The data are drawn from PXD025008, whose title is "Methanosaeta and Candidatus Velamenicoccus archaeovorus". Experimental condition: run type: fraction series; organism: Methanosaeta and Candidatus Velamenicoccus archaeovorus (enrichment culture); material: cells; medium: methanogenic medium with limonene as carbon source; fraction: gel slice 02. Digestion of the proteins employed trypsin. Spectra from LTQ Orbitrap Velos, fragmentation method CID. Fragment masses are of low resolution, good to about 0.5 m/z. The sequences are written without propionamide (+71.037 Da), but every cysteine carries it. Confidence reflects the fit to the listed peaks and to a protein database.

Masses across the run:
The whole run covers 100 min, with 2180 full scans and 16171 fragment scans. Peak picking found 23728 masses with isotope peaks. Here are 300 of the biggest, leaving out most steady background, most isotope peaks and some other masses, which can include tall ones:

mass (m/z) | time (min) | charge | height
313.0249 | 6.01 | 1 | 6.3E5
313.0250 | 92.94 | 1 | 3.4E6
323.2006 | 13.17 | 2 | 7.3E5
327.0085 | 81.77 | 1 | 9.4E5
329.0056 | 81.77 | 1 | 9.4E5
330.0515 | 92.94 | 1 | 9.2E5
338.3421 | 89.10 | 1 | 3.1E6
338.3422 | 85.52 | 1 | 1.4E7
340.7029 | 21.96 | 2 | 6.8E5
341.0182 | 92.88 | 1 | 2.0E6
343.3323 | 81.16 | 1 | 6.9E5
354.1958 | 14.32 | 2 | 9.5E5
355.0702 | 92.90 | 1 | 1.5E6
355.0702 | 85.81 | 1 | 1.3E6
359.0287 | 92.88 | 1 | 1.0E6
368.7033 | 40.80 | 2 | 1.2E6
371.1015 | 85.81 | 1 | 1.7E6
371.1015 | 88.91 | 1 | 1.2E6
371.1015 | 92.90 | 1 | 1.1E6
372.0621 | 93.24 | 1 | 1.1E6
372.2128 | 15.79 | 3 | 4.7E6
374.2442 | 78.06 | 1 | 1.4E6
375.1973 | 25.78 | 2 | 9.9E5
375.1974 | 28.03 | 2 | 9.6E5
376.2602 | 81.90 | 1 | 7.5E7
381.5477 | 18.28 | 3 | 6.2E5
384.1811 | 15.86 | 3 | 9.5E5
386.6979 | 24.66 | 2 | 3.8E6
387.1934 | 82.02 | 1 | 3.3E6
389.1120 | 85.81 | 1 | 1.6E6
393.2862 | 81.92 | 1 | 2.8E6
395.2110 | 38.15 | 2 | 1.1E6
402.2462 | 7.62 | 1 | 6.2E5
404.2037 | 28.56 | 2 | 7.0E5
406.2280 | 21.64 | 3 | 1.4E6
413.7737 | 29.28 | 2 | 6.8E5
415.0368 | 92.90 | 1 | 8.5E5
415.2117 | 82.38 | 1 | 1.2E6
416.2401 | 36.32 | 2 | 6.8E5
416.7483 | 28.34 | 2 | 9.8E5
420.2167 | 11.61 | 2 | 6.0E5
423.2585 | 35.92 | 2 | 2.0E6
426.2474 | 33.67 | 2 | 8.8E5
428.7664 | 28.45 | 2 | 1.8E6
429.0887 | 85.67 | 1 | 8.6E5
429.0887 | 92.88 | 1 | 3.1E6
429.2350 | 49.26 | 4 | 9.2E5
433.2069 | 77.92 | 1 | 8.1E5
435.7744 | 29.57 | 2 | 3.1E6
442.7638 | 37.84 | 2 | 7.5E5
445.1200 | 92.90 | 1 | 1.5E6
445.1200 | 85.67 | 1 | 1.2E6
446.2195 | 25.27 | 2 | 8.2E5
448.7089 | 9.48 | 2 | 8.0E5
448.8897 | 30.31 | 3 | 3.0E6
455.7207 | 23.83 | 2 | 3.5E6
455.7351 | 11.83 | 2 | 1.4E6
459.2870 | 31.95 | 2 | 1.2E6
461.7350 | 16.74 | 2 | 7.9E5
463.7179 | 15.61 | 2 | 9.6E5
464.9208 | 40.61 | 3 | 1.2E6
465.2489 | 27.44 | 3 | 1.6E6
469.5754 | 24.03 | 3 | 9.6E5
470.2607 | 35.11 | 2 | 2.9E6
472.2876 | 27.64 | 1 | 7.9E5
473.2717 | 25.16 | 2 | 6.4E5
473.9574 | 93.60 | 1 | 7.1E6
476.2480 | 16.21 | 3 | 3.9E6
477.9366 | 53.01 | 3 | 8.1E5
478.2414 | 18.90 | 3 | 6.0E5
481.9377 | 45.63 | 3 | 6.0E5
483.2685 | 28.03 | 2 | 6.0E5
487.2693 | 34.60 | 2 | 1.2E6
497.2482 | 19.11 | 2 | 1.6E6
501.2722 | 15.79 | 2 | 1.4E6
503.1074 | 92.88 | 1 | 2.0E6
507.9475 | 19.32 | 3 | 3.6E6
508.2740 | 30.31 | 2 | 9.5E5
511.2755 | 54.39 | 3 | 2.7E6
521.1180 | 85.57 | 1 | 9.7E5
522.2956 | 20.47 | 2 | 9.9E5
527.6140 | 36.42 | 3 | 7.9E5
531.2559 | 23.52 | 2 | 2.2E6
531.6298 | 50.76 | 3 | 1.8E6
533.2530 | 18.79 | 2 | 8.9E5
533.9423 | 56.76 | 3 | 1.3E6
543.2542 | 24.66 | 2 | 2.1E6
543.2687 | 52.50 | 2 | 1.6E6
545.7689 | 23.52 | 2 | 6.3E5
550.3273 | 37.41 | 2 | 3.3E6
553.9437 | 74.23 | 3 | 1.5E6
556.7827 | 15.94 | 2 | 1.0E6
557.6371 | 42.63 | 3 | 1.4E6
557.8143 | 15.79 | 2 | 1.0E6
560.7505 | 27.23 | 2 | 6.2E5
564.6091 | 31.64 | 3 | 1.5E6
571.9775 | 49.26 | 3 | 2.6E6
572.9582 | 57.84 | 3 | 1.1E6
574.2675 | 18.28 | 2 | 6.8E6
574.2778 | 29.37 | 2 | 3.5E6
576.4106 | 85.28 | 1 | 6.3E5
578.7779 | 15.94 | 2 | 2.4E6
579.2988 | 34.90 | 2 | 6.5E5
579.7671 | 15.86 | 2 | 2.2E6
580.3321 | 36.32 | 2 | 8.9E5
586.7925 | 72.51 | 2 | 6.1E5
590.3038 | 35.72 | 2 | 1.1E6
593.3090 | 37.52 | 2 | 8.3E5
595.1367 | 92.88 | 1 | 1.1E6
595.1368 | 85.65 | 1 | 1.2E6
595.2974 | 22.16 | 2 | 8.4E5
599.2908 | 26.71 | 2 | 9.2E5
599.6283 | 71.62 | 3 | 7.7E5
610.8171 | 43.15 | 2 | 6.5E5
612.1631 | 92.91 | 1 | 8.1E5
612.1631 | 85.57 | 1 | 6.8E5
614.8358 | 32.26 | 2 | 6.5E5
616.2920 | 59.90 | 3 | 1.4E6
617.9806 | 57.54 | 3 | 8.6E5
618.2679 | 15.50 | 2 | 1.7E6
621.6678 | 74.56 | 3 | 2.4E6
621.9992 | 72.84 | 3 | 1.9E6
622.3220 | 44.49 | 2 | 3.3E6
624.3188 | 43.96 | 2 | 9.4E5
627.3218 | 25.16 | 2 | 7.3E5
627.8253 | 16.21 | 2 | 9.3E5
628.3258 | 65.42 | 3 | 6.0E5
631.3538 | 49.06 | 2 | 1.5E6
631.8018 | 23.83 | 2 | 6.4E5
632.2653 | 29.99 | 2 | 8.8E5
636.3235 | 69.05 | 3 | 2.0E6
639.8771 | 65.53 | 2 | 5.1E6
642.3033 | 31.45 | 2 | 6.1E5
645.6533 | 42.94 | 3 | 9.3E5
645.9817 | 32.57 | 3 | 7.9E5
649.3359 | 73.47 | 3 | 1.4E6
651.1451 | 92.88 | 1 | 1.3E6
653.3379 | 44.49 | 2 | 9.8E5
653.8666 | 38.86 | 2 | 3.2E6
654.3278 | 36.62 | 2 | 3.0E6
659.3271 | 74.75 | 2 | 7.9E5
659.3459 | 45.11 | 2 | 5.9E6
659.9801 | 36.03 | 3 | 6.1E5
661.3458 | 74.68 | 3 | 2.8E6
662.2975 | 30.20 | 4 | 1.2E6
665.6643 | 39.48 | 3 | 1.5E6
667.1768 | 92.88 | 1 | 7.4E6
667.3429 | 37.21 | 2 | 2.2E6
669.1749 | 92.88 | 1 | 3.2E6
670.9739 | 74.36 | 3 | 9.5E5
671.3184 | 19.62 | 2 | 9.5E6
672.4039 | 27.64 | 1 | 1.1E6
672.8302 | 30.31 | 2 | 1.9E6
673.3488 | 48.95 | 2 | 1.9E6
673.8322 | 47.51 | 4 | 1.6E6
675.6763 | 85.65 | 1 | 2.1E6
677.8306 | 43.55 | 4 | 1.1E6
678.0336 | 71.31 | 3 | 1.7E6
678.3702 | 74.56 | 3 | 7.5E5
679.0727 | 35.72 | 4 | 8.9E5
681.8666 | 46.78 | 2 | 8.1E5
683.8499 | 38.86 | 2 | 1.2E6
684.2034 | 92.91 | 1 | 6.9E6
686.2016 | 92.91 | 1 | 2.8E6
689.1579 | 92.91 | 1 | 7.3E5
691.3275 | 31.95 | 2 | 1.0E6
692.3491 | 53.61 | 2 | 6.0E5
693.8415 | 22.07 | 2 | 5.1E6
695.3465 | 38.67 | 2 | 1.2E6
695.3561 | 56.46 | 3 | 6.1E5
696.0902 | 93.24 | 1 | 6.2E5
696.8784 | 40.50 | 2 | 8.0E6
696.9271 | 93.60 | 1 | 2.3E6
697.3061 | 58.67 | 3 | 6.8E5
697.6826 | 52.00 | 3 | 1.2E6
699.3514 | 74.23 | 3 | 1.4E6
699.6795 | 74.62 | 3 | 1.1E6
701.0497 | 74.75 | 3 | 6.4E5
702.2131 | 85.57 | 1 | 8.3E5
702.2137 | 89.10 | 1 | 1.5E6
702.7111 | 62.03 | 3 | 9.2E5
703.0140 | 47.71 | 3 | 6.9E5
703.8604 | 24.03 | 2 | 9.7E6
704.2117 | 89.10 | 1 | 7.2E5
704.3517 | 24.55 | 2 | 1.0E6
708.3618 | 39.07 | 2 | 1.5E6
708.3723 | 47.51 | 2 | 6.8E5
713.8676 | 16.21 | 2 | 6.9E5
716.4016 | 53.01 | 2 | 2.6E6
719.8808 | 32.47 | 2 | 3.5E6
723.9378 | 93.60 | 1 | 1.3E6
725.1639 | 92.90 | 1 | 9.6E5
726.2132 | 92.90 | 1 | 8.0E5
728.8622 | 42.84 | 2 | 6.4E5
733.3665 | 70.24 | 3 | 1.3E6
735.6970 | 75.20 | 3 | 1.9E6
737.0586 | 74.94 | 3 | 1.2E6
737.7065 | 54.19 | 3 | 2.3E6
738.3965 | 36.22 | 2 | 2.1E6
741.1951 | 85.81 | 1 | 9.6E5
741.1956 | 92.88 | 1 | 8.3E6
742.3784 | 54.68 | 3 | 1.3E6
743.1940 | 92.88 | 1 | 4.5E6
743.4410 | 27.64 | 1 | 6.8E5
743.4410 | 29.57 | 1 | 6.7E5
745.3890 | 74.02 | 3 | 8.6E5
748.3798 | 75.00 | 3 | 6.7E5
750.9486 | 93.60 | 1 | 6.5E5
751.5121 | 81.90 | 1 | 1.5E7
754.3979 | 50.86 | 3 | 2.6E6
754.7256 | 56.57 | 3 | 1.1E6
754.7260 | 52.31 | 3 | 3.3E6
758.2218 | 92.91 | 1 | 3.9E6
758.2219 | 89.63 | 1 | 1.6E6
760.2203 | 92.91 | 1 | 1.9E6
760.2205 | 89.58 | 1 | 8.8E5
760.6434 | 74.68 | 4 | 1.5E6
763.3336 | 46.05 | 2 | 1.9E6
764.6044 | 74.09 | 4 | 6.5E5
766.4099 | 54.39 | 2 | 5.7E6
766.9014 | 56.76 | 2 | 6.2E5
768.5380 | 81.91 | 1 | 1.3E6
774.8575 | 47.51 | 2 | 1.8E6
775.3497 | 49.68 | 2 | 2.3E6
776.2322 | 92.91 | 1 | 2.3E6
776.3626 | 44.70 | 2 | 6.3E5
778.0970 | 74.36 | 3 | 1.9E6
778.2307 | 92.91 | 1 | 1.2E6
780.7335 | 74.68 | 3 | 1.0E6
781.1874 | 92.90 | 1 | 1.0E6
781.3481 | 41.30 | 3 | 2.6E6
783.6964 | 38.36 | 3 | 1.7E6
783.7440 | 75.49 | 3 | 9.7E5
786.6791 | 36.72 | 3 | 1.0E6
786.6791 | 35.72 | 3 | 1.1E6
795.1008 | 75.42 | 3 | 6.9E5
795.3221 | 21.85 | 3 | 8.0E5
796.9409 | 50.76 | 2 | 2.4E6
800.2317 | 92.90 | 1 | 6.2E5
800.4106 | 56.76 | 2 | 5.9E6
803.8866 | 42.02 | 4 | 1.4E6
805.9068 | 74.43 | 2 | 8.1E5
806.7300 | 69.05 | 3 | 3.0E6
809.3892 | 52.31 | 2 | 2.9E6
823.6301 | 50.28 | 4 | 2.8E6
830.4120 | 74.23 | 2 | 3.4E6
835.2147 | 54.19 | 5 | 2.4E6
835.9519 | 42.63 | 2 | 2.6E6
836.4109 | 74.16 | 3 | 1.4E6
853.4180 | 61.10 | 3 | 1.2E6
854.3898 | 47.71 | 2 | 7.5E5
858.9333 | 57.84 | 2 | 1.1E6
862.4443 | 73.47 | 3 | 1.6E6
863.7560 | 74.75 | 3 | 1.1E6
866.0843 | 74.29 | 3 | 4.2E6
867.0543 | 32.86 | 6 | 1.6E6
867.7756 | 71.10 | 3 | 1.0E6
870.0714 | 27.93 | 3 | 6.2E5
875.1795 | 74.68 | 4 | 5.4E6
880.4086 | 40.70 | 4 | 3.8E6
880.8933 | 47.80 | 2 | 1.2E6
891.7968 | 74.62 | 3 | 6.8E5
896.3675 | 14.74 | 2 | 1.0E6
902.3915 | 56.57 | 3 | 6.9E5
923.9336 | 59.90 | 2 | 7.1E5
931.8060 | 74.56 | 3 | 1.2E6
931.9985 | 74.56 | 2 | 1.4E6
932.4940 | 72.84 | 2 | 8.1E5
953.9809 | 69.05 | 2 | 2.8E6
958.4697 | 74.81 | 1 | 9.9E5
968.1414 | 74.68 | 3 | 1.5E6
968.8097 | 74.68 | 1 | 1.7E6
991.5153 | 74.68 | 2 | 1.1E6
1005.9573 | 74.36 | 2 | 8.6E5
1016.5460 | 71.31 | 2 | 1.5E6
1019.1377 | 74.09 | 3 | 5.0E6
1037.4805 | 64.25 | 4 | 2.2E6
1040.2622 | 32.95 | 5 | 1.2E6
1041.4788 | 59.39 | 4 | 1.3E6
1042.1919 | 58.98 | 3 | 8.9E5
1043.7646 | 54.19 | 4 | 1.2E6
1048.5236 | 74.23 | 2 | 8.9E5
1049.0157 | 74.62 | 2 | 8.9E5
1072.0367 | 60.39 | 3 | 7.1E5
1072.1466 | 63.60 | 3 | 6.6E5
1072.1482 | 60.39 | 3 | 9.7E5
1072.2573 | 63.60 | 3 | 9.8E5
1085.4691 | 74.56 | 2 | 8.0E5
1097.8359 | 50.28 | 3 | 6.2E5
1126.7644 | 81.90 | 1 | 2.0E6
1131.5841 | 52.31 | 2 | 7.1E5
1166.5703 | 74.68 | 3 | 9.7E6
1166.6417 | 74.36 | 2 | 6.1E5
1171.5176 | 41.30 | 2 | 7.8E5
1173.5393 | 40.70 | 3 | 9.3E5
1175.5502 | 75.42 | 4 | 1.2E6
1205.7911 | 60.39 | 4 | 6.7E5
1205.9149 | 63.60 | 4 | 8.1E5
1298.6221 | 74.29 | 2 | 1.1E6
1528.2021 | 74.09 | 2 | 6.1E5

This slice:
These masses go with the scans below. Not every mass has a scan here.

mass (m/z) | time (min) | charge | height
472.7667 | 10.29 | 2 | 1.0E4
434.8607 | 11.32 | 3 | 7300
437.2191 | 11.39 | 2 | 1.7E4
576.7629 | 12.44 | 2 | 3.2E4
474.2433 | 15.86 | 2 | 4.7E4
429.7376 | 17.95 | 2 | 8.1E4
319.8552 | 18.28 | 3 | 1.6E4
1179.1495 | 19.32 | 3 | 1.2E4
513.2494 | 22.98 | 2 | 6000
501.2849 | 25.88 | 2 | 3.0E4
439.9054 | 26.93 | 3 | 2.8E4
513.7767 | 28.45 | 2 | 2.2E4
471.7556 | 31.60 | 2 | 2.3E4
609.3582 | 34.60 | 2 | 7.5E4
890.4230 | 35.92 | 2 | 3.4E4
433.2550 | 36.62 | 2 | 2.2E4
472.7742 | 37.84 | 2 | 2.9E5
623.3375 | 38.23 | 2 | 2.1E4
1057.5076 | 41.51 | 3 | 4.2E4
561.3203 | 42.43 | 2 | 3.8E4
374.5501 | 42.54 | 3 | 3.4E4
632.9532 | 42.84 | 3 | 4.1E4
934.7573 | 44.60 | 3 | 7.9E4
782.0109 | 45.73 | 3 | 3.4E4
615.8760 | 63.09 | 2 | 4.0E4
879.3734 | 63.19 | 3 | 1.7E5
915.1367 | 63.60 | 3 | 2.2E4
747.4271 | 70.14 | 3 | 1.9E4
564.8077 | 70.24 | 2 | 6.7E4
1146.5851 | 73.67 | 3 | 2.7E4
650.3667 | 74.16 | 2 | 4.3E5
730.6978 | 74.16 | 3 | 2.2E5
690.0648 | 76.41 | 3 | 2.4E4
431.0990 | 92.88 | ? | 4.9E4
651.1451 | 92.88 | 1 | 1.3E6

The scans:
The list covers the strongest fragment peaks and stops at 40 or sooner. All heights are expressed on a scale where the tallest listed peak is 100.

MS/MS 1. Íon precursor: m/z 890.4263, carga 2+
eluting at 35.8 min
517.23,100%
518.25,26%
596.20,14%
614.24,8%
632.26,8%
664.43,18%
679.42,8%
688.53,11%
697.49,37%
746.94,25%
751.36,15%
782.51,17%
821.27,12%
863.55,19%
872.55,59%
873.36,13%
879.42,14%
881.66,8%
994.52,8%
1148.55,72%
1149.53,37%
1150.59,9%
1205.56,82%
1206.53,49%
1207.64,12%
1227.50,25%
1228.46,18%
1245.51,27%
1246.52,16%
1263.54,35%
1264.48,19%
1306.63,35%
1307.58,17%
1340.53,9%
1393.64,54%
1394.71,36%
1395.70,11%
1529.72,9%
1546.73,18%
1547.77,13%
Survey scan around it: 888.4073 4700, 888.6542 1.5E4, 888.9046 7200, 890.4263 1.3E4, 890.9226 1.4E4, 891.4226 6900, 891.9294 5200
Fragment annotation:
ion	m/z
y5	517.23
y6 +F	664.43
y7 +S	751.36
y8 +Q	879.42
y9 +D	994.52
y11 +PG	1148.55
y12 +G	1205.56
y13 +T	1306.63
y14 +S	1393.64
y14^2	697.49
y15^2 +V	746.94
y16^2 +A	782.51
b7	632.26
b13	1263.54
b16 +PSV	1546.73
y14-H2O^2	688.53
b7-H2O	614.24
b13-H2O	1245.51
b16-NH3	1529.72
precursor-H2O^2	881.66
y5 13C	518.25
y11 13C	1149.53
y12 13C	1206.53
b13 13C	1264.48
y13 13C	1307.58
y14 13C	1394.71
b16 13C	1547.77
Putative peptide: ESAVSTGPGDQSFPSVSK
Estimated probability: 0.99

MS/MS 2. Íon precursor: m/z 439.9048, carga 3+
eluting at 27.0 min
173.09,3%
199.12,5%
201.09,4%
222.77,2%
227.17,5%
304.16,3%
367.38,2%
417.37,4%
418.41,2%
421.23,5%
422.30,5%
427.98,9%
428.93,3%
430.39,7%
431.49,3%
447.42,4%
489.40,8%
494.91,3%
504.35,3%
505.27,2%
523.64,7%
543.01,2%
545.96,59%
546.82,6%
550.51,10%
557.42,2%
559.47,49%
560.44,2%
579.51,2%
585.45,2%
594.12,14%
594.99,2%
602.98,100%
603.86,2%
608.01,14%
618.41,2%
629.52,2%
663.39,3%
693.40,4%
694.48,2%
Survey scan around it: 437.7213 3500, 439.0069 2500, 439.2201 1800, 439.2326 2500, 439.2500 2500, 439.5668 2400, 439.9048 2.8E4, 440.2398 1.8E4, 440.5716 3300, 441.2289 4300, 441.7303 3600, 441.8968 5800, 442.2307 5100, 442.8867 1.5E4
Fragment annotation:
ion	m/z
y2 +ER	304.16
y3 +L	417.37
y4 +S	504.35
y5 +N	618.41
y8^2 +KLE	494.91
y9^2 +E	559.47
y10^2 +S	602.98
b2 +IS	201.09
y9-H2O^2	550.51
y10-H2O^2	594.12
a2	173.09
Putative peptide: ISEKLENSLER
Estimated probability: 0.99

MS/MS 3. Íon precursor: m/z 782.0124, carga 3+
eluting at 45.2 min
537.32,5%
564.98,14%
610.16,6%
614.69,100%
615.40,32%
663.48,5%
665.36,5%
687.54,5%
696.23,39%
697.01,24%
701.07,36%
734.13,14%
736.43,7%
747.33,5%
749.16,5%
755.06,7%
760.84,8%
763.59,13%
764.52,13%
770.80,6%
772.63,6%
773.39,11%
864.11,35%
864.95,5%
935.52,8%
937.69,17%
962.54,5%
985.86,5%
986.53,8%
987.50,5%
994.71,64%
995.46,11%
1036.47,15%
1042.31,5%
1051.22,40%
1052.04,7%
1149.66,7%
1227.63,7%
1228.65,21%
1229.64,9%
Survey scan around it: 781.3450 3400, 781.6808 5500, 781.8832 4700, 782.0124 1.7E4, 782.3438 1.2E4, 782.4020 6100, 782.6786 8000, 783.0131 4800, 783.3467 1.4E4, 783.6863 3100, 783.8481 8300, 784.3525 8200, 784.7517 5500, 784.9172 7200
Fragment annotation:
ion	m/z
y15^2	864.11
y16^2 +M[+15.9949]	937.69
y17^2 +N	994.71
y18^2 +L	1051.22
y18^3	701.07
y19^3 +V	734.13
b17-H2O^2	962.54
Putative peptide: SGVLNM[+15.9949]NDYDGN[+0.9840]GYYFNAGKK
Estimated probability: 0.45
Next best: SGVLNM[+15.9949]NDYDGNGYYFN[+0.9840]AGKK (prob. 0.35)

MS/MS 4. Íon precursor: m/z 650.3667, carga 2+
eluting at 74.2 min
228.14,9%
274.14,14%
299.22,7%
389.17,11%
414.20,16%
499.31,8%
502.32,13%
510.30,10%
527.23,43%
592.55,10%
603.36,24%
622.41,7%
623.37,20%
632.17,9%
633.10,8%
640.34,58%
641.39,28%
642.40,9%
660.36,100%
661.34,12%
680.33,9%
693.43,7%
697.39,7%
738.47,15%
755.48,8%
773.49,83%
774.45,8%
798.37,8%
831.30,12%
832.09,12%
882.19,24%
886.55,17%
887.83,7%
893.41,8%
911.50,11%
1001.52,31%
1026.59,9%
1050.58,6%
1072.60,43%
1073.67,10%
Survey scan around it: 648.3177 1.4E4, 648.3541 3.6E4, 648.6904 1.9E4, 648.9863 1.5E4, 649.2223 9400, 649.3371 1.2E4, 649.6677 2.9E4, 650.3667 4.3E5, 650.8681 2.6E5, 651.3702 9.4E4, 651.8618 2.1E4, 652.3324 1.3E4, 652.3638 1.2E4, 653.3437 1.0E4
Fragment annotation:
ion	m/z
y2 +VR	274.14
y3 +D	389.17
y4 +L	502.32
y5 +T	603.36
y6 +G	660.36
y7 +I	773.49
y8 +I	886.55
y9 +D	1001.52
y10 +A	1072.60
b2 +NL	228.14
b3 +A	299.22
b4 +D	414.20
b5 +I	527.23
b6 +I	640.34
b7 +G	697.39
b8 +T	798.37
b9 +L	911.50
b10 +D	1026.59
y7-H2O	755.48
b5-NH3	510.30
b6-H2O	622.41
b6-NH3	623.37
b7-NH3	680.33
b9-H2O	893.41
a5	499.31
y6 13C	661.34
y7 13C	774.45
y10 13C	1073.67
Putative peptide: NLADIIGTLDVR
Estimated probability: 0.99

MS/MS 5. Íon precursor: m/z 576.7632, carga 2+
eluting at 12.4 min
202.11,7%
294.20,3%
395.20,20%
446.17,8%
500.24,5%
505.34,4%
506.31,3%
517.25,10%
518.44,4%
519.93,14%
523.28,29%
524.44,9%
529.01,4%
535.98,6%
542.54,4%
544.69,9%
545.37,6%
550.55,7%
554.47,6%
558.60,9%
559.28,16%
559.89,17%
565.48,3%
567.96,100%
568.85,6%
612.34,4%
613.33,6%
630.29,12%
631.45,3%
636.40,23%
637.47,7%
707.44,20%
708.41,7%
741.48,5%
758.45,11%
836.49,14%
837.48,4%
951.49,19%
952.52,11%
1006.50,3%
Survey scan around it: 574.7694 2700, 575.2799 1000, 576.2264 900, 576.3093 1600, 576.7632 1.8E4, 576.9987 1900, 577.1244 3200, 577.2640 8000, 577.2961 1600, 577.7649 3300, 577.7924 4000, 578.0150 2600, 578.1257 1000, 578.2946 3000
Fragment annotation:
ion	m/z
y2 +M[+15.9949]K	294.20
y3 +T	395.20
y4 +Q	523.28
y5 +L	636.40
y6 +A	707.44
y7 +E	836.49
y8 +D	951.49
y9^2 +S	519.93
b2 +NS	202.11
b4 +DE	446.17
b5 +A	517.25
b6 +L	630.29
b7 +Q	758.45
b9 +TM[+15.9949]	1006.50
y4-H2O	505.34
b5-NH3	500.24
b6-H2O	612.34
b6-NH3	613.33
b7-NH3	741.48
precursor-H2O^2	567.96
b5 13C	518.44
y4 13C	524.44
b6 13C	631.45
y5 13C	637.47
y6 13C	708.41
y7 13C	837.48
y8 13C	952.52
Putative peptide: NSDEALQTM[+15.9949]K
Estimated probability: 0.99

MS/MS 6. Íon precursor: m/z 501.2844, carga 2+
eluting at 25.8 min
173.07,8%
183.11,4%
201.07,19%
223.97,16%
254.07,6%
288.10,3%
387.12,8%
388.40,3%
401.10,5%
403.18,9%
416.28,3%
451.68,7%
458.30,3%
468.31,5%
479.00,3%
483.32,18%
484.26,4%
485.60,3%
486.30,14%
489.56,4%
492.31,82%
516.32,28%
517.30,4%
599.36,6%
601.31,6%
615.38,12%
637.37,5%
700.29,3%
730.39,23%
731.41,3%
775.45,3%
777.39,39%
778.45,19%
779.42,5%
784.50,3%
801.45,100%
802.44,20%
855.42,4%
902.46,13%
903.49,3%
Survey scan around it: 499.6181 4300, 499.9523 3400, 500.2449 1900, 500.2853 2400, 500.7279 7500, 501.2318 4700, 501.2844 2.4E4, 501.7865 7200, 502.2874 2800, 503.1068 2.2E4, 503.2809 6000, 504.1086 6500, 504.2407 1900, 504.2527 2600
Fragment annotation:
ion	m/z
y4	403.18
y5 +I	516.32
y6 +V	615.38
y7 +D	730.39
y8 +A	801.45
y9 +T	902.46
y9^2	451.68
b2 +VT	201.07
b4 +AD	387.12
b5 +V	486.30
b6 +I	599.36
b9 +NAA	855.42
b2-H2O	183.11
b3-H2O	254.07
b5-H2O	468.31
a2	173.07
a5	458.30
precursor-H2O^2	492.31
y5 13C	517.30
y7 13C	731.41
y8 13C	802.44
y9 13C	903.49
Putative peptide: VTADVINAAK
Estimated probability: 0.99

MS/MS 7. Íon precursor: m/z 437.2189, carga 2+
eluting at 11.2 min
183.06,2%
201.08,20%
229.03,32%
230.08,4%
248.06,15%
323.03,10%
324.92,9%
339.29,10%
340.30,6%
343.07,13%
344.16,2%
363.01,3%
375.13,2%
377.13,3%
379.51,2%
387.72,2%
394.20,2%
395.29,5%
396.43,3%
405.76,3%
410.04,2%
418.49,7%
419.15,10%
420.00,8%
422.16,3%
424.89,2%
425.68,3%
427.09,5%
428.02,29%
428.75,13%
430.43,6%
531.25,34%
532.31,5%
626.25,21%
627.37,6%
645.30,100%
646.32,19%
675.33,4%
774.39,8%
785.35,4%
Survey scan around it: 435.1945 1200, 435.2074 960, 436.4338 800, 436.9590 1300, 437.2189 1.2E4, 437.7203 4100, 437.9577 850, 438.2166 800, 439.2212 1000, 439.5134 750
Fragment annotation: -
Putative peptide: no confident match

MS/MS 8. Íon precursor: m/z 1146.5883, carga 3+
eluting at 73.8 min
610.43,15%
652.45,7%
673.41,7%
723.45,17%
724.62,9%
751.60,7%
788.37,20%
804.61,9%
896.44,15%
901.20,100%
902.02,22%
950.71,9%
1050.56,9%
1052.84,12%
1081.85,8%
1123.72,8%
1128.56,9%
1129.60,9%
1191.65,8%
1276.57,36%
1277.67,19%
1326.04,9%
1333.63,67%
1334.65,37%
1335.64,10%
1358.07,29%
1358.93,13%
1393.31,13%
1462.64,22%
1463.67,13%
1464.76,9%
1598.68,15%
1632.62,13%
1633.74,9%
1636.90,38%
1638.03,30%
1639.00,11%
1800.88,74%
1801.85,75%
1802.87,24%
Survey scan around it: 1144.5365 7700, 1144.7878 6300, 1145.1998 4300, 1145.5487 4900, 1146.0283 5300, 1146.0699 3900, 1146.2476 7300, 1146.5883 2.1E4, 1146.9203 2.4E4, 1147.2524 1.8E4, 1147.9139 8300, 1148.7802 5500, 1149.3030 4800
Fragment annotation:
ion	m/z
y5	673.41
y6 +D	788.37
y8 +YV	1050.56
y10 +PE	1276.57
y11 +G	1333.63
y12 +E	1462.64
y14 +GL	1632.62
y16 +PA	1800.88
y16^2	901.20
y17^2 +V	950.71
y25^2	1358.07
y26^2 +A	1393.31
y30^2	1598.68
b6	652.45
b7 +A	723.45
b11	1123.72
b16	1636.90
b21^2	1052.84
b7 13C	724.62
y10 13C	1277.67
y11 13C	1334.65
y12 13C	1463.67
y14 13C	1633.74
b16 13C	1638.03
y16 13C	1801.85
Putative peptide: IKPDVVAPGMDIISTVPAGLEGPEYVDTYYAR picked at isotope +1
Estimated probability: 0.90

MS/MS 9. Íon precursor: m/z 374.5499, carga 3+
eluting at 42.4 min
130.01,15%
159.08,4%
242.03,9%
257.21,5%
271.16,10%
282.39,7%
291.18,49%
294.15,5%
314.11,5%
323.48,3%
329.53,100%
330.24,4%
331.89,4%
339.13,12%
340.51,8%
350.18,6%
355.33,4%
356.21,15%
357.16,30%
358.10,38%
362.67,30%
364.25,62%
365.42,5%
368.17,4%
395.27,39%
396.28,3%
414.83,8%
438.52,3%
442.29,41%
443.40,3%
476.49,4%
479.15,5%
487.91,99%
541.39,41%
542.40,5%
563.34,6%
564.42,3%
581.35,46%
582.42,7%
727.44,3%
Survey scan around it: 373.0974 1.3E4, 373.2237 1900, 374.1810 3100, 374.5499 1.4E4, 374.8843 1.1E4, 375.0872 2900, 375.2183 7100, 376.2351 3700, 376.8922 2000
Fragment annotation:
ion	m/z
y2 +FK	294.15
y3 +T	395.27
y4 +W	581.35
y4^2	291.18
b2 +KL	242.03
b4 +AE	442.29
b5 +V	541.39
b5^2	271.16
b6 +W	727.44
b6^2	364.25
b7^2 +T	414.83
y4-H2O	563.34
imm W	159.08
b4 13C	443.40
b5 13C	542.40
y4 13C	582.42
Putative peptide: KLAEVWTFK
Estimated probability: 0.99

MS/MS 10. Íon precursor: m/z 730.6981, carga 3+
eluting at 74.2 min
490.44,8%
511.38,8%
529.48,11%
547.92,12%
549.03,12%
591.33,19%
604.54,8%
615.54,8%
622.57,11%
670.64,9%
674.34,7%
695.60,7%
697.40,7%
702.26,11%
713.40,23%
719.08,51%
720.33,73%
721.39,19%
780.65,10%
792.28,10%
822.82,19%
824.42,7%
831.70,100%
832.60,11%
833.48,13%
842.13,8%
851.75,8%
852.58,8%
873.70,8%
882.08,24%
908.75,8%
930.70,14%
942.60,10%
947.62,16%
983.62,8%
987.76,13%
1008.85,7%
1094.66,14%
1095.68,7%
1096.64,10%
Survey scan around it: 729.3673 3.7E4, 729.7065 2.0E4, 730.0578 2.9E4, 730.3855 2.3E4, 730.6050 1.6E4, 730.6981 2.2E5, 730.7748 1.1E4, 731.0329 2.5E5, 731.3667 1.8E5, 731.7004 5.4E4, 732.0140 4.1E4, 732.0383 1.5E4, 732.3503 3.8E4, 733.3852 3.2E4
Fragment annotation:
ion	m/z
y4	490.44
y5 +T	591.33
y6 +E	720.33
y7 +I	833.48
y8 +N	947.62
y9 +F	1094.66
y9^2	547.92
y10^2 +L	604.54
y11^2 +W	697.40
y14^2 +PGN	831.70
y15^2 +T	882.08
b5	529.48
b9	983.62
b10 +L	1096.64
b11^2 +F	622.57
b16^2	908.75
b18^2 +EA	1008.85
b5-H2O	511.38
b12-H2O^2	670.64
b15-H2O^2	842.13
y6 13C	721.39
y9 13C	1095.68
Putative peptide: VSLQTPGNWLFNIETDEAR
Estimated probability: 0.99

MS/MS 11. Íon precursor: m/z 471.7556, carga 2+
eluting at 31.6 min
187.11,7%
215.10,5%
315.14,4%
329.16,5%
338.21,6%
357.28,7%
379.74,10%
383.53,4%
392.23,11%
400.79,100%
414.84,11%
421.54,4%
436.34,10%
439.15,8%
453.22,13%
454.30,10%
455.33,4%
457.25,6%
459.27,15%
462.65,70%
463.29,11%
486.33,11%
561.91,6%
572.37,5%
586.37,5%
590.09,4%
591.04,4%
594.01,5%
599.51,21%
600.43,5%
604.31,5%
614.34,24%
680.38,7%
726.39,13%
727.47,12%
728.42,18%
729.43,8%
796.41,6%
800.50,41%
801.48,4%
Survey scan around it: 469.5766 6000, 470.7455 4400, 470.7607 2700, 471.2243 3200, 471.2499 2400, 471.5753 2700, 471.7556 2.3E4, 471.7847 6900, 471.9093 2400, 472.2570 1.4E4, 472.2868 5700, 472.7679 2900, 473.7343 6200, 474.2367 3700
Fragment annotation:
ion	m/z
y3 +PLK	357.28
y4 +E	486.33
y5 +Q	614.34
y6 +W	800.50
y6^2	400.79
y7^2 +A	436.34
b3 +AAW	329.16
b4 +Q	457.25
b5 +E	586.37
b7 +PL	796.41
b4-H2O	439.15
precursor-H2O^2	462.65
y6 13C	801.48
Putative peptide: AAWQEPLK
Estimated probability: 0.99

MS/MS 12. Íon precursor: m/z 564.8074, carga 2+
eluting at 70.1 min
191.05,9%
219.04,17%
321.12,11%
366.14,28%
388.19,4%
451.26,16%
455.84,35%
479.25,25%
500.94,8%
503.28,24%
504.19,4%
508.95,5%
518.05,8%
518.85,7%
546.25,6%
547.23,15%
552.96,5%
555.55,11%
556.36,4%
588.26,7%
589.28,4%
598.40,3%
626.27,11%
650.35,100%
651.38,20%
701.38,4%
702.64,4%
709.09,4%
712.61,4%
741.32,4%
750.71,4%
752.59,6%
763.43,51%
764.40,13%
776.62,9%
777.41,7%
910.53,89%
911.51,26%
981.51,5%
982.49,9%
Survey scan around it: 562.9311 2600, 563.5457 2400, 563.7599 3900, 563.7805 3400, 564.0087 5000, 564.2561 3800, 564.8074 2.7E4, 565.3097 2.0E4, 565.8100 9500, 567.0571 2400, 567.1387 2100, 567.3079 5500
Fragment annotation:
ion	m/z
y3 +QLK	388.19
y4 +D	503.28
y5 +F	650.35
y6 +L	763.43
y7 +F	910.53
y7^2	455.84
y8 +A	981.51
b2 +FA	219.04
b3 +F	366.14
b4 +L	479.25
b5 +F	626.27
b6 +D	741.32
b8 +QL	982.49
a2	191.05
a4	451.26
a5	598.40
precursor-H2O^2	555.55
y4 13C	504.19
y5 13C	651.38
y6 13C	764.40
y7 13C	911.51
Putative peptide: FAFLFDQLK
Estimated probability: 0.99

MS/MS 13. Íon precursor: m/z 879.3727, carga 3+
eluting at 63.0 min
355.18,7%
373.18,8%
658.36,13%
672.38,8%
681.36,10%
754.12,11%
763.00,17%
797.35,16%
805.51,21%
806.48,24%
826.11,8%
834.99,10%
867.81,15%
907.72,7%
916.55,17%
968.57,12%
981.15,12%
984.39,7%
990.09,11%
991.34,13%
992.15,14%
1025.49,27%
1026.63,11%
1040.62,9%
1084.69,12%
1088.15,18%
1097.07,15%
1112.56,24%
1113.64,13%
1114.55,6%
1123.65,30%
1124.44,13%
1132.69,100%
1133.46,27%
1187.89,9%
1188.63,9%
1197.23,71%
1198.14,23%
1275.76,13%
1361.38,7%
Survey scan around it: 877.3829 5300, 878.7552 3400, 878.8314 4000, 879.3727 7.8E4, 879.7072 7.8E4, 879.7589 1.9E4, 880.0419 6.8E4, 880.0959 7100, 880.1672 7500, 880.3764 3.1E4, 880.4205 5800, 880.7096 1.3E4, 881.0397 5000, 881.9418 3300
Fragment annotation:
ion	m/z
y3 +EPK	373.18
y6 +TLA	658.36
y7 +F	805.51
y8 +Y	968.57
y9 +G	1025.49
y10 +S	1112.56
y11 +Y	1275.76
b13	1361.38
b13^2	681.36
b14^2 +Y	763.00
b15^2 +S	806.48
b16^2 +G	834.99
b17^2 +Y	916.55
b18^2 +F	990.09
b19^2 +T	1040.62
b20^2 +L	1097.07
b21^2 +A	1132.69
b22^2 +E	1197.23
y3-H2O	355.18
b13-H2O^2	672.38
b15-H2O^2	797.35
b20-H2O^2	1088.15
b21-H2O^2	1123.65
y9 13C	1026.63
y10 13C	1113.64
Putative peptide: DGQHSGEDGFDSEYSGYFTLAEPK
Estimated probability: 0.90

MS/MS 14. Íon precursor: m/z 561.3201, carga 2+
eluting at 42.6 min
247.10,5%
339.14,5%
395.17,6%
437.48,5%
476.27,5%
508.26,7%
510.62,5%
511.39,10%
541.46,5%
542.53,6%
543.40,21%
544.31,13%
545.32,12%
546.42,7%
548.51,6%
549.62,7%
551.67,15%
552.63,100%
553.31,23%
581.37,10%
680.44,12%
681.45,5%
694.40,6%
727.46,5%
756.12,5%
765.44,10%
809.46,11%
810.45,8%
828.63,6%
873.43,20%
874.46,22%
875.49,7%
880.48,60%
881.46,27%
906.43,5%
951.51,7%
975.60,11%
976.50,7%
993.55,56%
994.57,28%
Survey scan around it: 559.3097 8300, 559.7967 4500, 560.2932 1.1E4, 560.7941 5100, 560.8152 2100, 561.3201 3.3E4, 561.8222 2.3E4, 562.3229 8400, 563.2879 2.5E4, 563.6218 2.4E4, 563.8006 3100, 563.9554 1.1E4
Same neutral mass as scan 9, at another charge and at about the same time. Recurring here: that scan's b5, b6, y3 and y4.
Fragment annotation:
ion	m/z
y3 +TFK	395.17
y4 +W	581.37
y5 +V	680.44
y6 +E	809.46
y7 +A	880.48
y8 +L	993.55
b5	541.46
b6 +W	727.46
b7 +T	828.63
b8 +F	975.60
precursor-H2O^2	552.63
precursor-NH3^2	553.31
y5 13C	681.45
y7 13C	881.46
y8 13C	994.57
Putative peptide: KLAEVWTFK
Estimated probability: 0.99

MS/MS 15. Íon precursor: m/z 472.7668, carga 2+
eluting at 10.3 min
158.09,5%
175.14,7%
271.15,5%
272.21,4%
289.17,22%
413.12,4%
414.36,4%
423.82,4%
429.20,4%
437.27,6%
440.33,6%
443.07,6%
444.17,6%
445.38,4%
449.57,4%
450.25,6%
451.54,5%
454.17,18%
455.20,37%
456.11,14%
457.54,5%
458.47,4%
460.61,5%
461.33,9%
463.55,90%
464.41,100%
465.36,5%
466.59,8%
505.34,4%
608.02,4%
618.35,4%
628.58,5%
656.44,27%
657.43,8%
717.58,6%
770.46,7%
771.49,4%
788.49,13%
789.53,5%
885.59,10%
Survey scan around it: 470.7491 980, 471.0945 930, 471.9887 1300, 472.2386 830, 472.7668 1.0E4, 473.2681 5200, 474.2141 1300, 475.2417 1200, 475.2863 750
Fragment annotation:
ion	m/z
y1 +R	175.14
y3 +GG	289.17
y5 +SE	505.34
y6 +L	618.35
y8 +AV	788.49
b4	440.33
b6 +SE	656.44
y1-NH3	158.09
y3-H2O	271.15
precursor-H2O^2	463.55
b6 13C	657.43
y8 13C	789.53
Putative peptide: RAVLSEGGR
Estimated probability: 0.99

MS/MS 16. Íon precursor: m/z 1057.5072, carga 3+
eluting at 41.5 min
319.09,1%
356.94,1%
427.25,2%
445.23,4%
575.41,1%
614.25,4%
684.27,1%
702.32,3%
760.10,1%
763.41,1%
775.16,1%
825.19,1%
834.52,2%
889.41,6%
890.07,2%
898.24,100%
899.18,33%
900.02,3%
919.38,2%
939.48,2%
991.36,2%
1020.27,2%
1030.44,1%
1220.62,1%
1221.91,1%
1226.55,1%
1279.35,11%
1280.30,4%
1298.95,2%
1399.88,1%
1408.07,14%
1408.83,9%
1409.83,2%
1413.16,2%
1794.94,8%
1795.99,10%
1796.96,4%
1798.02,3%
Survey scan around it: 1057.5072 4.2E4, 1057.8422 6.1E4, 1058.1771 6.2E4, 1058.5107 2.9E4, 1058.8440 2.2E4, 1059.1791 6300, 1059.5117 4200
Fragment annotation: -
Putative peptide: no reliable match

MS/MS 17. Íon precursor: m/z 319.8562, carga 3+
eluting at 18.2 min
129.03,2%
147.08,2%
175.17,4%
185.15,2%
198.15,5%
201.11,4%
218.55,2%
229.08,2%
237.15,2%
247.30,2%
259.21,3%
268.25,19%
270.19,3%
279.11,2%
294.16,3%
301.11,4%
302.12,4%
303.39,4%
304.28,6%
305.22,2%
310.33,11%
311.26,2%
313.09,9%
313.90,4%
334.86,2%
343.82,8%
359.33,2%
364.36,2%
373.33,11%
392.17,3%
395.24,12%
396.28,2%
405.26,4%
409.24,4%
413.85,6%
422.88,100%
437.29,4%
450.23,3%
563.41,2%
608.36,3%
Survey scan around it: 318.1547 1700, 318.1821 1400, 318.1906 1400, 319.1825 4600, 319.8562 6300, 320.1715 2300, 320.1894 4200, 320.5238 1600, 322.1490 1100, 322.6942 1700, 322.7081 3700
Fragment annotation:
ion	m/z
y2 +FK	294.16
y3 +T	395.24
y6 +GGV	608.36
y7^2 +H	373.33
y8^2 +V	422.88
b6	563.41
y3 13C	396.28
Putative peptide: IVHGGVTFK
Estimated probability: 0.99

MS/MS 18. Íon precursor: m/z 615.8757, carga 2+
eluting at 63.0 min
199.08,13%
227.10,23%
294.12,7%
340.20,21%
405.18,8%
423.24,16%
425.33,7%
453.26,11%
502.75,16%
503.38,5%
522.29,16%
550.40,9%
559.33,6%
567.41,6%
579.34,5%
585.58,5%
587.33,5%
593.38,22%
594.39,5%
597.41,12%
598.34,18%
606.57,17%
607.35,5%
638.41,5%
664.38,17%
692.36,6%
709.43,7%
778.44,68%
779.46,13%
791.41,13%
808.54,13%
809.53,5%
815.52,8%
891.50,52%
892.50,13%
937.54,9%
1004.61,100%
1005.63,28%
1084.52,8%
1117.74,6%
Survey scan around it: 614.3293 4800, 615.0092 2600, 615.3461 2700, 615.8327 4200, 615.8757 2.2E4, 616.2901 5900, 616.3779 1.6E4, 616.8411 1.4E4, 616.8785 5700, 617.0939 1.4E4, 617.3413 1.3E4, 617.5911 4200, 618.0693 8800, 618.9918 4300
Fragment annotation:
ion	m/z
y2 +FK	294.12
y3 +E	423.24
y4 +V	522.29
y5 +A	593.38
y6 +A	664.38
y7 +N	778.44
y8 +L	891.50
y9 +L	1004.61
y9^2	502.75
y10 +L	1117.74
y10^2	559.33
b2 +IL	227.10
b3 +L	340.20
b4 +L	453.26
b5 +N	567.41
b6 +A	638.41
b7 +A	709.43
b8 +V	808.54
b9 +E	937.54
b10 +F	1084.52
y3-H2O	405.18
b5-NH3	550.40
b7-NH3	692.36
a2	199.08
a4	425.33
y5 13C	594.39
y7 13C	779.46
b8 13C	809.53
y8 13C	892.50
y9 13C	1005.63
Putative peptide: ILLLNAAVEFK
Estimated probability: 0.99

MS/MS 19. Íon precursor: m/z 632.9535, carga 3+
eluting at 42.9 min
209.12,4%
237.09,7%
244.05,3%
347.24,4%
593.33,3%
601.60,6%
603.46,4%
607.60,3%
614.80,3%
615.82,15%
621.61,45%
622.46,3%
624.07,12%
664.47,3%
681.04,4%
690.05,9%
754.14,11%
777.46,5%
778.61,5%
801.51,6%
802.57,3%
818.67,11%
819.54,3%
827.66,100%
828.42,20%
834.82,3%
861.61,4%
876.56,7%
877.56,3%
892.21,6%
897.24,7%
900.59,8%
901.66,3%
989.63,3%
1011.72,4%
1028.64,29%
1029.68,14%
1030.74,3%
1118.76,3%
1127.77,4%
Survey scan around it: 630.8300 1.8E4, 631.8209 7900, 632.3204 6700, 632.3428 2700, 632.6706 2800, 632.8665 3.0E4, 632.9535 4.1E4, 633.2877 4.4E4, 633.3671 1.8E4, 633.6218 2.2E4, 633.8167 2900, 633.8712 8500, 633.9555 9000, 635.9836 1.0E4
Fragment annotation:
ion	m/z
y6	861.61
y11^2	690.05
y12^2 +K	754.14
y13^2 +F	827.66
y14^2 +E	892.21
b2 +NE	244.05
y13-H2O^2	818.67
Putative peptide: NEFKPGM[+15.9949]TDEQFFYK
Estimated probability: 0.90

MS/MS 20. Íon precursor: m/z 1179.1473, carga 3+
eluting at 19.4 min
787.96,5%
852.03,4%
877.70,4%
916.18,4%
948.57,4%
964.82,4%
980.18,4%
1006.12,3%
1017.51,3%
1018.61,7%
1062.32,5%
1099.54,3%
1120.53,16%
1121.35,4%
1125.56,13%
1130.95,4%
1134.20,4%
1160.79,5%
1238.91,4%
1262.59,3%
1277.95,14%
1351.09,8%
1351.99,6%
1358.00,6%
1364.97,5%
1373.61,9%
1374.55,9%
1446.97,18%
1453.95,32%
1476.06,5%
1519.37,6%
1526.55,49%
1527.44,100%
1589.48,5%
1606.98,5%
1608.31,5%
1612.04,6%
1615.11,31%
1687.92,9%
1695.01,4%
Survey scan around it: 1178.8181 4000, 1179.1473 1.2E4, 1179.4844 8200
Fragment annotation: -
Putative peptide: unidentified

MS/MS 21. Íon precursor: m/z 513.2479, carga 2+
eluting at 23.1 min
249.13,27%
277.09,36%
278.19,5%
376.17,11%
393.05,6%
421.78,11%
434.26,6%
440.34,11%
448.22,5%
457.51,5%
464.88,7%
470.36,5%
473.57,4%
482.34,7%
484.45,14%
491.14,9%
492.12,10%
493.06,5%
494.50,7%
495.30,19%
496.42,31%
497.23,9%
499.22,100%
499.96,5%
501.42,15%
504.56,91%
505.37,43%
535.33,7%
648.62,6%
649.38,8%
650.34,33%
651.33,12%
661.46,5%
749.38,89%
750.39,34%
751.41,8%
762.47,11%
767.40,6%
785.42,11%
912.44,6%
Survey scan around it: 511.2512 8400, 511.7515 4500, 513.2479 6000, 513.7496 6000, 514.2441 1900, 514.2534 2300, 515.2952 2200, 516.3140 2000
Fragment annotation:
ion	m/z
y4	434.26
y5 +T	535.33
y6 +D	650.34
y7 +V	749.38
y8 +Y	912.44
b2 +IY	277.09
b3 +V	376.17
b4 +D	491.14
b6-H2O	661.46
a2	249.13
precursor-H2O^2	504.56
y6 13C	651.33
y7 13C	750.39
Putative peptide: IYVDTSGDR
Estimated probability: 0.99

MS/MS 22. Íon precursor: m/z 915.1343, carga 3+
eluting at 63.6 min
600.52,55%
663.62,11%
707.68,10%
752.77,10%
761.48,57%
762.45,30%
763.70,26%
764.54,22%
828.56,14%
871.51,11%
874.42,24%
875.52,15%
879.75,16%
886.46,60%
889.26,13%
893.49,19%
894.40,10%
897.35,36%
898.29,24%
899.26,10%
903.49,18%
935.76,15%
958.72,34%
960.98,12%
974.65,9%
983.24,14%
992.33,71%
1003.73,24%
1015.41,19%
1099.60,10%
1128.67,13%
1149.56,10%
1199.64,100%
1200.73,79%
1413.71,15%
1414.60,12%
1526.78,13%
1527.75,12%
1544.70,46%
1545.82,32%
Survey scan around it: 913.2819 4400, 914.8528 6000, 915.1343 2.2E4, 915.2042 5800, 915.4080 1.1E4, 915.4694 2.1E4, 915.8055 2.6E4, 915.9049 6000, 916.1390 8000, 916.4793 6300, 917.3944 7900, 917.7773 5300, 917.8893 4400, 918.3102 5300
Fragment annotation:
ion	m/z
y7	761.48
y8 +I	874.42
y9 +E	1003.73
y11 +PV	1199.64
y11^2	600.52
y17^2	879.75
y19^2 +SA	958.72
y20^2 +I	1015.41
b9	828.56
b17	1544.70
b20^2 +PVE	935.76
b21^2 +I	992.33
b16-H2O	1413.71
b16-H2O^2	707.68
b17-H2O	1526.78
b21-H2O^2	983.24
y7 13C	762.45
y8 13C	875.52
y11 13C	1200.73
b16-H2O 13C	1414.60
b17-H2O 13C	1527.75
b17 13C	1545.82
Putative peptide: GISLGSAEISAGETASIPVEIPSSSVER
Estimated probability: 0.90

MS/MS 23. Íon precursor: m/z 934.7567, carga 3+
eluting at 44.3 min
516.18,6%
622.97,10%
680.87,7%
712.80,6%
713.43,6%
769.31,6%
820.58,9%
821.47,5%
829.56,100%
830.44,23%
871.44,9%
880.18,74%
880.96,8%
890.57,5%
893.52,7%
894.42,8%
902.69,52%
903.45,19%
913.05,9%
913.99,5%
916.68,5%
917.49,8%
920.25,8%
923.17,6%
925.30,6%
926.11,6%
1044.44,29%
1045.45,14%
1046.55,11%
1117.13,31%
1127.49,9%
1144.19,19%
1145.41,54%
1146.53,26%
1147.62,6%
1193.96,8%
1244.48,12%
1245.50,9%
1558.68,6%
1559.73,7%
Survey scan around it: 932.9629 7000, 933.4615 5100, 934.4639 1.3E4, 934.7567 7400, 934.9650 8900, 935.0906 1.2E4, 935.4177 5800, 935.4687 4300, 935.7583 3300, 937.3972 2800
Fragment annotation:
ion	m/z
y11	1244.48
y11^2	622.97
y15^2	829.56
y16^2 +T	880.18
y21^2	1144.19
y22^2 +V	1193.96
b5	516.18
b10	1044.44
b11 +T	1145.41
b15	1558.68
y6-H2O	769.31
y15-H2O^2	820.58
b11-H2O	1127.49
b14-H2O^2	713.43
a9	917.49
b10 13C	1045.45
b11 13C	1146.53
y11 13C	1245.50
b15 13C	1559.73
Putative peptide: DGDEVDSKVVTPSNDPTDGSSNYLYK
Estimated probability: 0.90

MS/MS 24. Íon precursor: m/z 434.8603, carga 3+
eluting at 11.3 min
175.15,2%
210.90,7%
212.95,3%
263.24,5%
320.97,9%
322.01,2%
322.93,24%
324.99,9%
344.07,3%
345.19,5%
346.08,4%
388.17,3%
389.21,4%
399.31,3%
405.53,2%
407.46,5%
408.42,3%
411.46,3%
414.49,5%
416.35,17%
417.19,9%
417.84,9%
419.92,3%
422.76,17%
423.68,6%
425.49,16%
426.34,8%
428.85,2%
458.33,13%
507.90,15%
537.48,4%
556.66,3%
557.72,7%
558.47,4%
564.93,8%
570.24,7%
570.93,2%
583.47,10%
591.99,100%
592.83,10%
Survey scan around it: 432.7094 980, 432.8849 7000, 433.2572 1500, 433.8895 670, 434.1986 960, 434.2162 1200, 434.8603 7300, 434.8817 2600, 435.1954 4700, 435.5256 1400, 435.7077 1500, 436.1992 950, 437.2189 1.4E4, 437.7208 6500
Fragment annotation:
ion	m/z
y1 +R	175.15
y3 +VD	389.21
y8^2	507.90
b3 +CNV	388.17
Putative peptide: CNVTHNCVDR
Estimated probability: 0.90

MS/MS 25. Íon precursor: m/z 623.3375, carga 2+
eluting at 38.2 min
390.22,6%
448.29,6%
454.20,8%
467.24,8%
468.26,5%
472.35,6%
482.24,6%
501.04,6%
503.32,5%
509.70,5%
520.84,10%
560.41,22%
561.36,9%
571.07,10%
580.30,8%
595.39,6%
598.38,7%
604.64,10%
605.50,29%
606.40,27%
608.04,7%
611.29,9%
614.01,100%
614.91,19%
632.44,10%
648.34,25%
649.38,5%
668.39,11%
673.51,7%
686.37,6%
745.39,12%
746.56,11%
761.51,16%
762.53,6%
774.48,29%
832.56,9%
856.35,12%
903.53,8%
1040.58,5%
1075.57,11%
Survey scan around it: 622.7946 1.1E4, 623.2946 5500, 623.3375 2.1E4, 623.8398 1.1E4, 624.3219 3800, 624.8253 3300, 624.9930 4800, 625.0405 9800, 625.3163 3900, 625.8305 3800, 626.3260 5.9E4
Fragment annotation:
ion	m/z
y3 +ENK	390.22
y4 +I	503.32
y5 +G	560.41
y6 +L	673.51
y7 +T	774.48
y10 +DSV	1075.57
b5	472.35
b7 +TL	686.37
b5-H2O	454.20
b7-H2O	668.39
precursor-H2O^2	614.01
y5 13C	561.36
Putative peptide: AVDSVTLGIENK
Estimated probability: 0.99

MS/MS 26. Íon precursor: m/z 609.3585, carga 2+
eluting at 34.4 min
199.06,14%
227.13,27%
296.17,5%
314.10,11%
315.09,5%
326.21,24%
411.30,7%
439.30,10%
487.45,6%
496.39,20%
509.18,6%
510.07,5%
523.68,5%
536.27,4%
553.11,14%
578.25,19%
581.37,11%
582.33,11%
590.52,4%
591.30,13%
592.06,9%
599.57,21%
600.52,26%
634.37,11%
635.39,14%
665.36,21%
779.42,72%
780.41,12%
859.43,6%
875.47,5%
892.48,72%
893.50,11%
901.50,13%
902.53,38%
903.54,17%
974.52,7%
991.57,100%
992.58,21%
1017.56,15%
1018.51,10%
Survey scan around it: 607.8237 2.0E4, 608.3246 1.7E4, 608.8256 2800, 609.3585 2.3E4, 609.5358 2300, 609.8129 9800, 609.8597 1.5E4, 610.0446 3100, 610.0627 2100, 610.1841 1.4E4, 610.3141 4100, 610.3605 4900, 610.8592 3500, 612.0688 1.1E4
Fragment annotation:
ion	m/z
y6	578.25
y7 +S	665.36
y8 +N	779.42
y9 +I	892.48
y10 +V	991.57
y10^2	496.39
b2 +IL	227.13
b3 +V	326.21
b4 +I	439.30
y9-NH3	875.47
y10-NH3	974.52
y10-H2O^2	487.45
b5-NH3	536.27
a2	199.06
a4	411.30
precursor-H2O^2	600.52
y8 13C	780.41
y9 13C	893.50
y10 13C	992.58
Putative peptide: ILVINSGSSSIK
Estimated probability: 0.90

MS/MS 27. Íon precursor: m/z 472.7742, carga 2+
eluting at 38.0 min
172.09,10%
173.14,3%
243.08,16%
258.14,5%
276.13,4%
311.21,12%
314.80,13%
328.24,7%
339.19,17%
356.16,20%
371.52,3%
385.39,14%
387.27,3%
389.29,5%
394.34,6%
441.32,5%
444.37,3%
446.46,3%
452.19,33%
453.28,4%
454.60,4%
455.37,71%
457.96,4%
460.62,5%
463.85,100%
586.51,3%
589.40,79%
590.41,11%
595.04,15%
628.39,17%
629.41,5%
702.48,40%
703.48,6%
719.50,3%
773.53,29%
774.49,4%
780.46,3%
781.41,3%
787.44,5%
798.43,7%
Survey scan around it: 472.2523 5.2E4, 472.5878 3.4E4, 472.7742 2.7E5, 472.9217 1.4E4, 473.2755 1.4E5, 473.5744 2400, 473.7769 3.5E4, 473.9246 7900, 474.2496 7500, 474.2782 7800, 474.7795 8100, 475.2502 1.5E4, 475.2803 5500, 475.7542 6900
Fragment annotation:
ion	m/z
y2 +EK	276.13
y3 +L	389.29
y5 +LS	589.40
y6 +L	702.48
y7 +A	773.53
y7^2	387.27
y8^2 +N	444.37
b2 +GN	172.09
b3 +A	243.08
b4 +L	356.16
b8	798.43
y2-H2O	258.14
b4-NH3	339.19
b8-H2O	780.46
b8-NH3	781.41
a4	328.24
a5	441.32
precursor-H2O^2	463.85
y5 13C	590.41
y6 13C	703.48
y7 13C	774.49
Putative peptide: GNALLSLEK
Estimated probability: 0.99

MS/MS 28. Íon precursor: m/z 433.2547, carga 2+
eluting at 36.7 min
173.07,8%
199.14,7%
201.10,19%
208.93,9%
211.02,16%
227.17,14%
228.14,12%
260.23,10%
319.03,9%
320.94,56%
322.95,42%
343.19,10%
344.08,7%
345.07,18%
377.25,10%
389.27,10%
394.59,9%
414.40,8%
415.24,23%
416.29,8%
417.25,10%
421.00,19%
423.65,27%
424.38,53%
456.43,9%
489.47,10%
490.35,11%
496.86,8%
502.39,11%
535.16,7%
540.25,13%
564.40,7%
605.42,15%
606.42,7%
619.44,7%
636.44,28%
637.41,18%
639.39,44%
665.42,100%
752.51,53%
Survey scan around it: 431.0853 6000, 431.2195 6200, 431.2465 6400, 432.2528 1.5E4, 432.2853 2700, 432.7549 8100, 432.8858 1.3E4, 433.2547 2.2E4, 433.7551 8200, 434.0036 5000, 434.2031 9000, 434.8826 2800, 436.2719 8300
Fragment annotation:
ion	m/z
y2 +IK	260.23
y3 +E	389.27
y4 +I	502.39
y5 +Y	665.42
y6 +S	752.51
b2 +IS	201.10
a2	173.07
precursor-H2O^2	424.38
Putative peptide: ISYIEIK
Estimated probability: 0.75
Next best: LLDYTIK (prob. 0.25)

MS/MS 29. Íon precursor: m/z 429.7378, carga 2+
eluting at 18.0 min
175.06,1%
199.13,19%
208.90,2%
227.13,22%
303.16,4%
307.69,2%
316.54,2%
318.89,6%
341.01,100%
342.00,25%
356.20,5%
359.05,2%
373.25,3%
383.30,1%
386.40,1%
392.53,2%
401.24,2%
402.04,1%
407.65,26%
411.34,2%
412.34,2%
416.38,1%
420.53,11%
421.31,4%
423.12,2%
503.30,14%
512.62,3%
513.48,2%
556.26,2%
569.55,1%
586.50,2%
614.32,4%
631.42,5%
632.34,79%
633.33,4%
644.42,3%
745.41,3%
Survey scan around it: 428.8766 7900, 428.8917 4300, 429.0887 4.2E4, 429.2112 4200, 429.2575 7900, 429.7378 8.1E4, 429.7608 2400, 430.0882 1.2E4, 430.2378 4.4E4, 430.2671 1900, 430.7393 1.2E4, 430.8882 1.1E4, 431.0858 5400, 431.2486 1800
Fragment annotation:
ion	m/z
y1 +R	175.06
y2 +Q	303.16
y4 +AE	503.30
y5 +E	632.34
y6 +L	745.41
y6^2	373.25
b2 +LL	227.13
b3 +E	356.20
b5 +AE	556.26
y5-H2O	614.32
a2	199.13
precursor-H2O^2	420.53
y5 13C	633.33
Putative peptide: LLEAEQR
Estimated probability: 0.80

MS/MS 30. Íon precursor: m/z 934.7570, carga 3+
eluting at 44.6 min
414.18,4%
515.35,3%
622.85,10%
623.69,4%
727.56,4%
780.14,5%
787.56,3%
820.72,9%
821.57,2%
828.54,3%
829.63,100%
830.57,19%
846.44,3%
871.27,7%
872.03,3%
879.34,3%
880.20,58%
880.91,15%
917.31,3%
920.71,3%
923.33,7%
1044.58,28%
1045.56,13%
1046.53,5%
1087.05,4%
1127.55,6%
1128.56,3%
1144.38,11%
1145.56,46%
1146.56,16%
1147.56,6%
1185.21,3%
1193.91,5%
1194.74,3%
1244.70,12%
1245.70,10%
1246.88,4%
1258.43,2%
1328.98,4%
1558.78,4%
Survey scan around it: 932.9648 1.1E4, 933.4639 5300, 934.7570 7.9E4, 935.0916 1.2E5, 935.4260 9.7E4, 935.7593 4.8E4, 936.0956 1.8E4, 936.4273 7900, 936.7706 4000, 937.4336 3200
Same precursor as scan 23 and at about the same time. The peaks in common include scan 23's b11, b15, y11, y11^2, y15^2, y16^2, y21^2 and y22^2.
Fragment annotation:
ion	m/z
y6	787.56
y11	1244.70
y11^2	622.85
y15^2	829.63
y16^2 +T	880.20
y21^2	1144.38
y22^2 +V	1193.91
y23^2 +E	1258.43
b8	846.44
b10 +VV	1044.58
b11 +T	1145.56
b15	1558.78
b15^2	780.14
b11-H2O	1127.55
b10 13C	1045.56
b11 13C	1146.56
y11 13C	1245.70
Putative peptide: DGDEVDSKVVTPSNDPTDGSSNYLYK
Estimated probability: 0.90

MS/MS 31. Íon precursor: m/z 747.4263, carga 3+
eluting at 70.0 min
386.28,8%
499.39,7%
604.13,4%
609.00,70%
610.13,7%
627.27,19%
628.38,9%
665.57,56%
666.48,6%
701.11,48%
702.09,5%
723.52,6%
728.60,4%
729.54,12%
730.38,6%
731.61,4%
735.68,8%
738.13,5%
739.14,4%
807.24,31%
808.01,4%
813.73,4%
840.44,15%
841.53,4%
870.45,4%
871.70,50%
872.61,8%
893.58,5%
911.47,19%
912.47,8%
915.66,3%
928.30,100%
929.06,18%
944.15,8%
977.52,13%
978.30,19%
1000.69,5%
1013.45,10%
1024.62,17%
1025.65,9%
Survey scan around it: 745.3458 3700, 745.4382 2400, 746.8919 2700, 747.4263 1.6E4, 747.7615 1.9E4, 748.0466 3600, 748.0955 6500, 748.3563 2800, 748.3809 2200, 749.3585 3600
Fragment annotation:
ion	m/z
y6	627.27
y11^2	609.00
y12^2 +L	665.57
y13^2 +A	701.11
y15^2 +IV	807.24
y16^2 +E	871.70
y17^2 +L	928.30
y18^2 +V	977.52
y19^2 +A	1013.45
b5	386.28
b6 +L	499.39
b9 +EIV	840.44
b10 +A	911.47
b11 +L	1024.62
b10-H2O	893.58
b9 13C	841.53
b10 13C	912.47
b11 13C	1025.65
Putative peptide: SGAAVLEIVALPEIHLPPASQK
Estimated probability: 0.90

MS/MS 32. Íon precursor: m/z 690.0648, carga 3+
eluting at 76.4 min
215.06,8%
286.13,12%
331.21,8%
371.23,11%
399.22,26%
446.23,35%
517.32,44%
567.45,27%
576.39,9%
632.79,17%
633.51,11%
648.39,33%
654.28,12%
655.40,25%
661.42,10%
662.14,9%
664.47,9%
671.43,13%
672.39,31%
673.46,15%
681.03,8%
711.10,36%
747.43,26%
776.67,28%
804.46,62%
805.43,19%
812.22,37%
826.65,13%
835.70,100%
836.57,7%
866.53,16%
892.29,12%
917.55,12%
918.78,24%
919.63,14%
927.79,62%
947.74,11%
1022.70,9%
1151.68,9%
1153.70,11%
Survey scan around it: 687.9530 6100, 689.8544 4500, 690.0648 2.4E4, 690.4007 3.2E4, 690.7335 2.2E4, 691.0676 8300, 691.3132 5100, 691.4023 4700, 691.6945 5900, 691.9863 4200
Fragment annotation:
ion	m/z
y3 +VGR	331.21
y4 +D	446.23
y5 +A	517.32
y6 +M	648.39
y7 +V	747.43
y8 +G	804.46
y9 +I	917.55
y17^2	835.70
y18^2 +I	892.29
y19^2 +A	927.79
b3 +TIA	286.13
b4 +I	399.22
b7 +PGT	654.28
b12	1151.68
b12^2	576.39
b13^2 +I	632.79
b14^2 +G	661.42
b15^2 +V	711.10
b16^2 +M	776.67
b17^2 +A	812.22
b20^2 +DVG	947.74
y17-H2O^2	826.65
b12-H2O^2	567.45
b2 or y2-NH3	215.06
y19-H2O^2 or b19^2	918.78
y8 13C	805.43
Putative peptide: TIAIPGTLLISAIGVMADVGR
Estimated probability: 0.99

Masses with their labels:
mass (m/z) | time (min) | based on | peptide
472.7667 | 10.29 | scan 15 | RAVLSEGGR
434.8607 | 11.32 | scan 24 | CNVTHNCVDR
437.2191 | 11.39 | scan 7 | unassigned
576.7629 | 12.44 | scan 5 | NSDEALQTM[+15.9949]K
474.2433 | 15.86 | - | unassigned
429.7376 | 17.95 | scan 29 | LLEAEQR (uncertain)
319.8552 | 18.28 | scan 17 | IVHGGVTFK
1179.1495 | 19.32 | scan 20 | unassigned
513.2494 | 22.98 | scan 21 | IYVDTSGDR
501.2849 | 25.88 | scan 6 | VTADVINAAK
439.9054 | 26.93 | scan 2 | ISEKLENSLER
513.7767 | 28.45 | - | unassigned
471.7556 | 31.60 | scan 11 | AAWQEPLK
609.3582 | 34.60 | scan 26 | ILVINSGSSSIK
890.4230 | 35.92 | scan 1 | ESAVSTGPGDQSFPSVSK
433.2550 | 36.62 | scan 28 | ISYIEIK (uncertain)
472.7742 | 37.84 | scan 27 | GNALLSLEK
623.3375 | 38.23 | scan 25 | AVDSVTLGIENK
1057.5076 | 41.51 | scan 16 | unassigned
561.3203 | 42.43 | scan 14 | KLAEVWTFK
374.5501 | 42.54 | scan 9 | KLAEVWTFK
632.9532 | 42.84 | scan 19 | NEFKPGM[+15.9949]TDEQFFYK
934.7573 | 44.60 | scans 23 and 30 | DGDEVDSKVVTPSNDPTDGSSNYLYK
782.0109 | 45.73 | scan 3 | SGVLNM[+15.9949]NDYDGN[+0.9840]GYYFNAGKK (only a guess)
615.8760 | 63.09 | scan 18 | ILLLNAAVEFK
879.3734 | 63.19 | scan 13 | DGQHSGEDGFDSEYSGYFTLAEPK
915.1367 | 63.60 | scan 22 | GISLGSAEISAGETASIPVEIPSSSVER
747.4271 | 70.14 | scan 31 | SGAAVLEIVALPEIHLPPASQK
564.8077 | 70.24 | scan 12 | FAFLFDQLK
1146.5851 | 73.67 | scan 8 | IKPDVVAPGMDIISTVPAGLEGPEYVDTYYAR picked at isotope +1
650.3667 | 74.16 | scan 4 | NLADIIGTLDVR
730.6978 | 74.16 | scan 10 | VSLQTPGNWLFNIETDEAR
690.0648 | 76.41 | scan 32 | TIAIPGTLLISAIGVMADVGR
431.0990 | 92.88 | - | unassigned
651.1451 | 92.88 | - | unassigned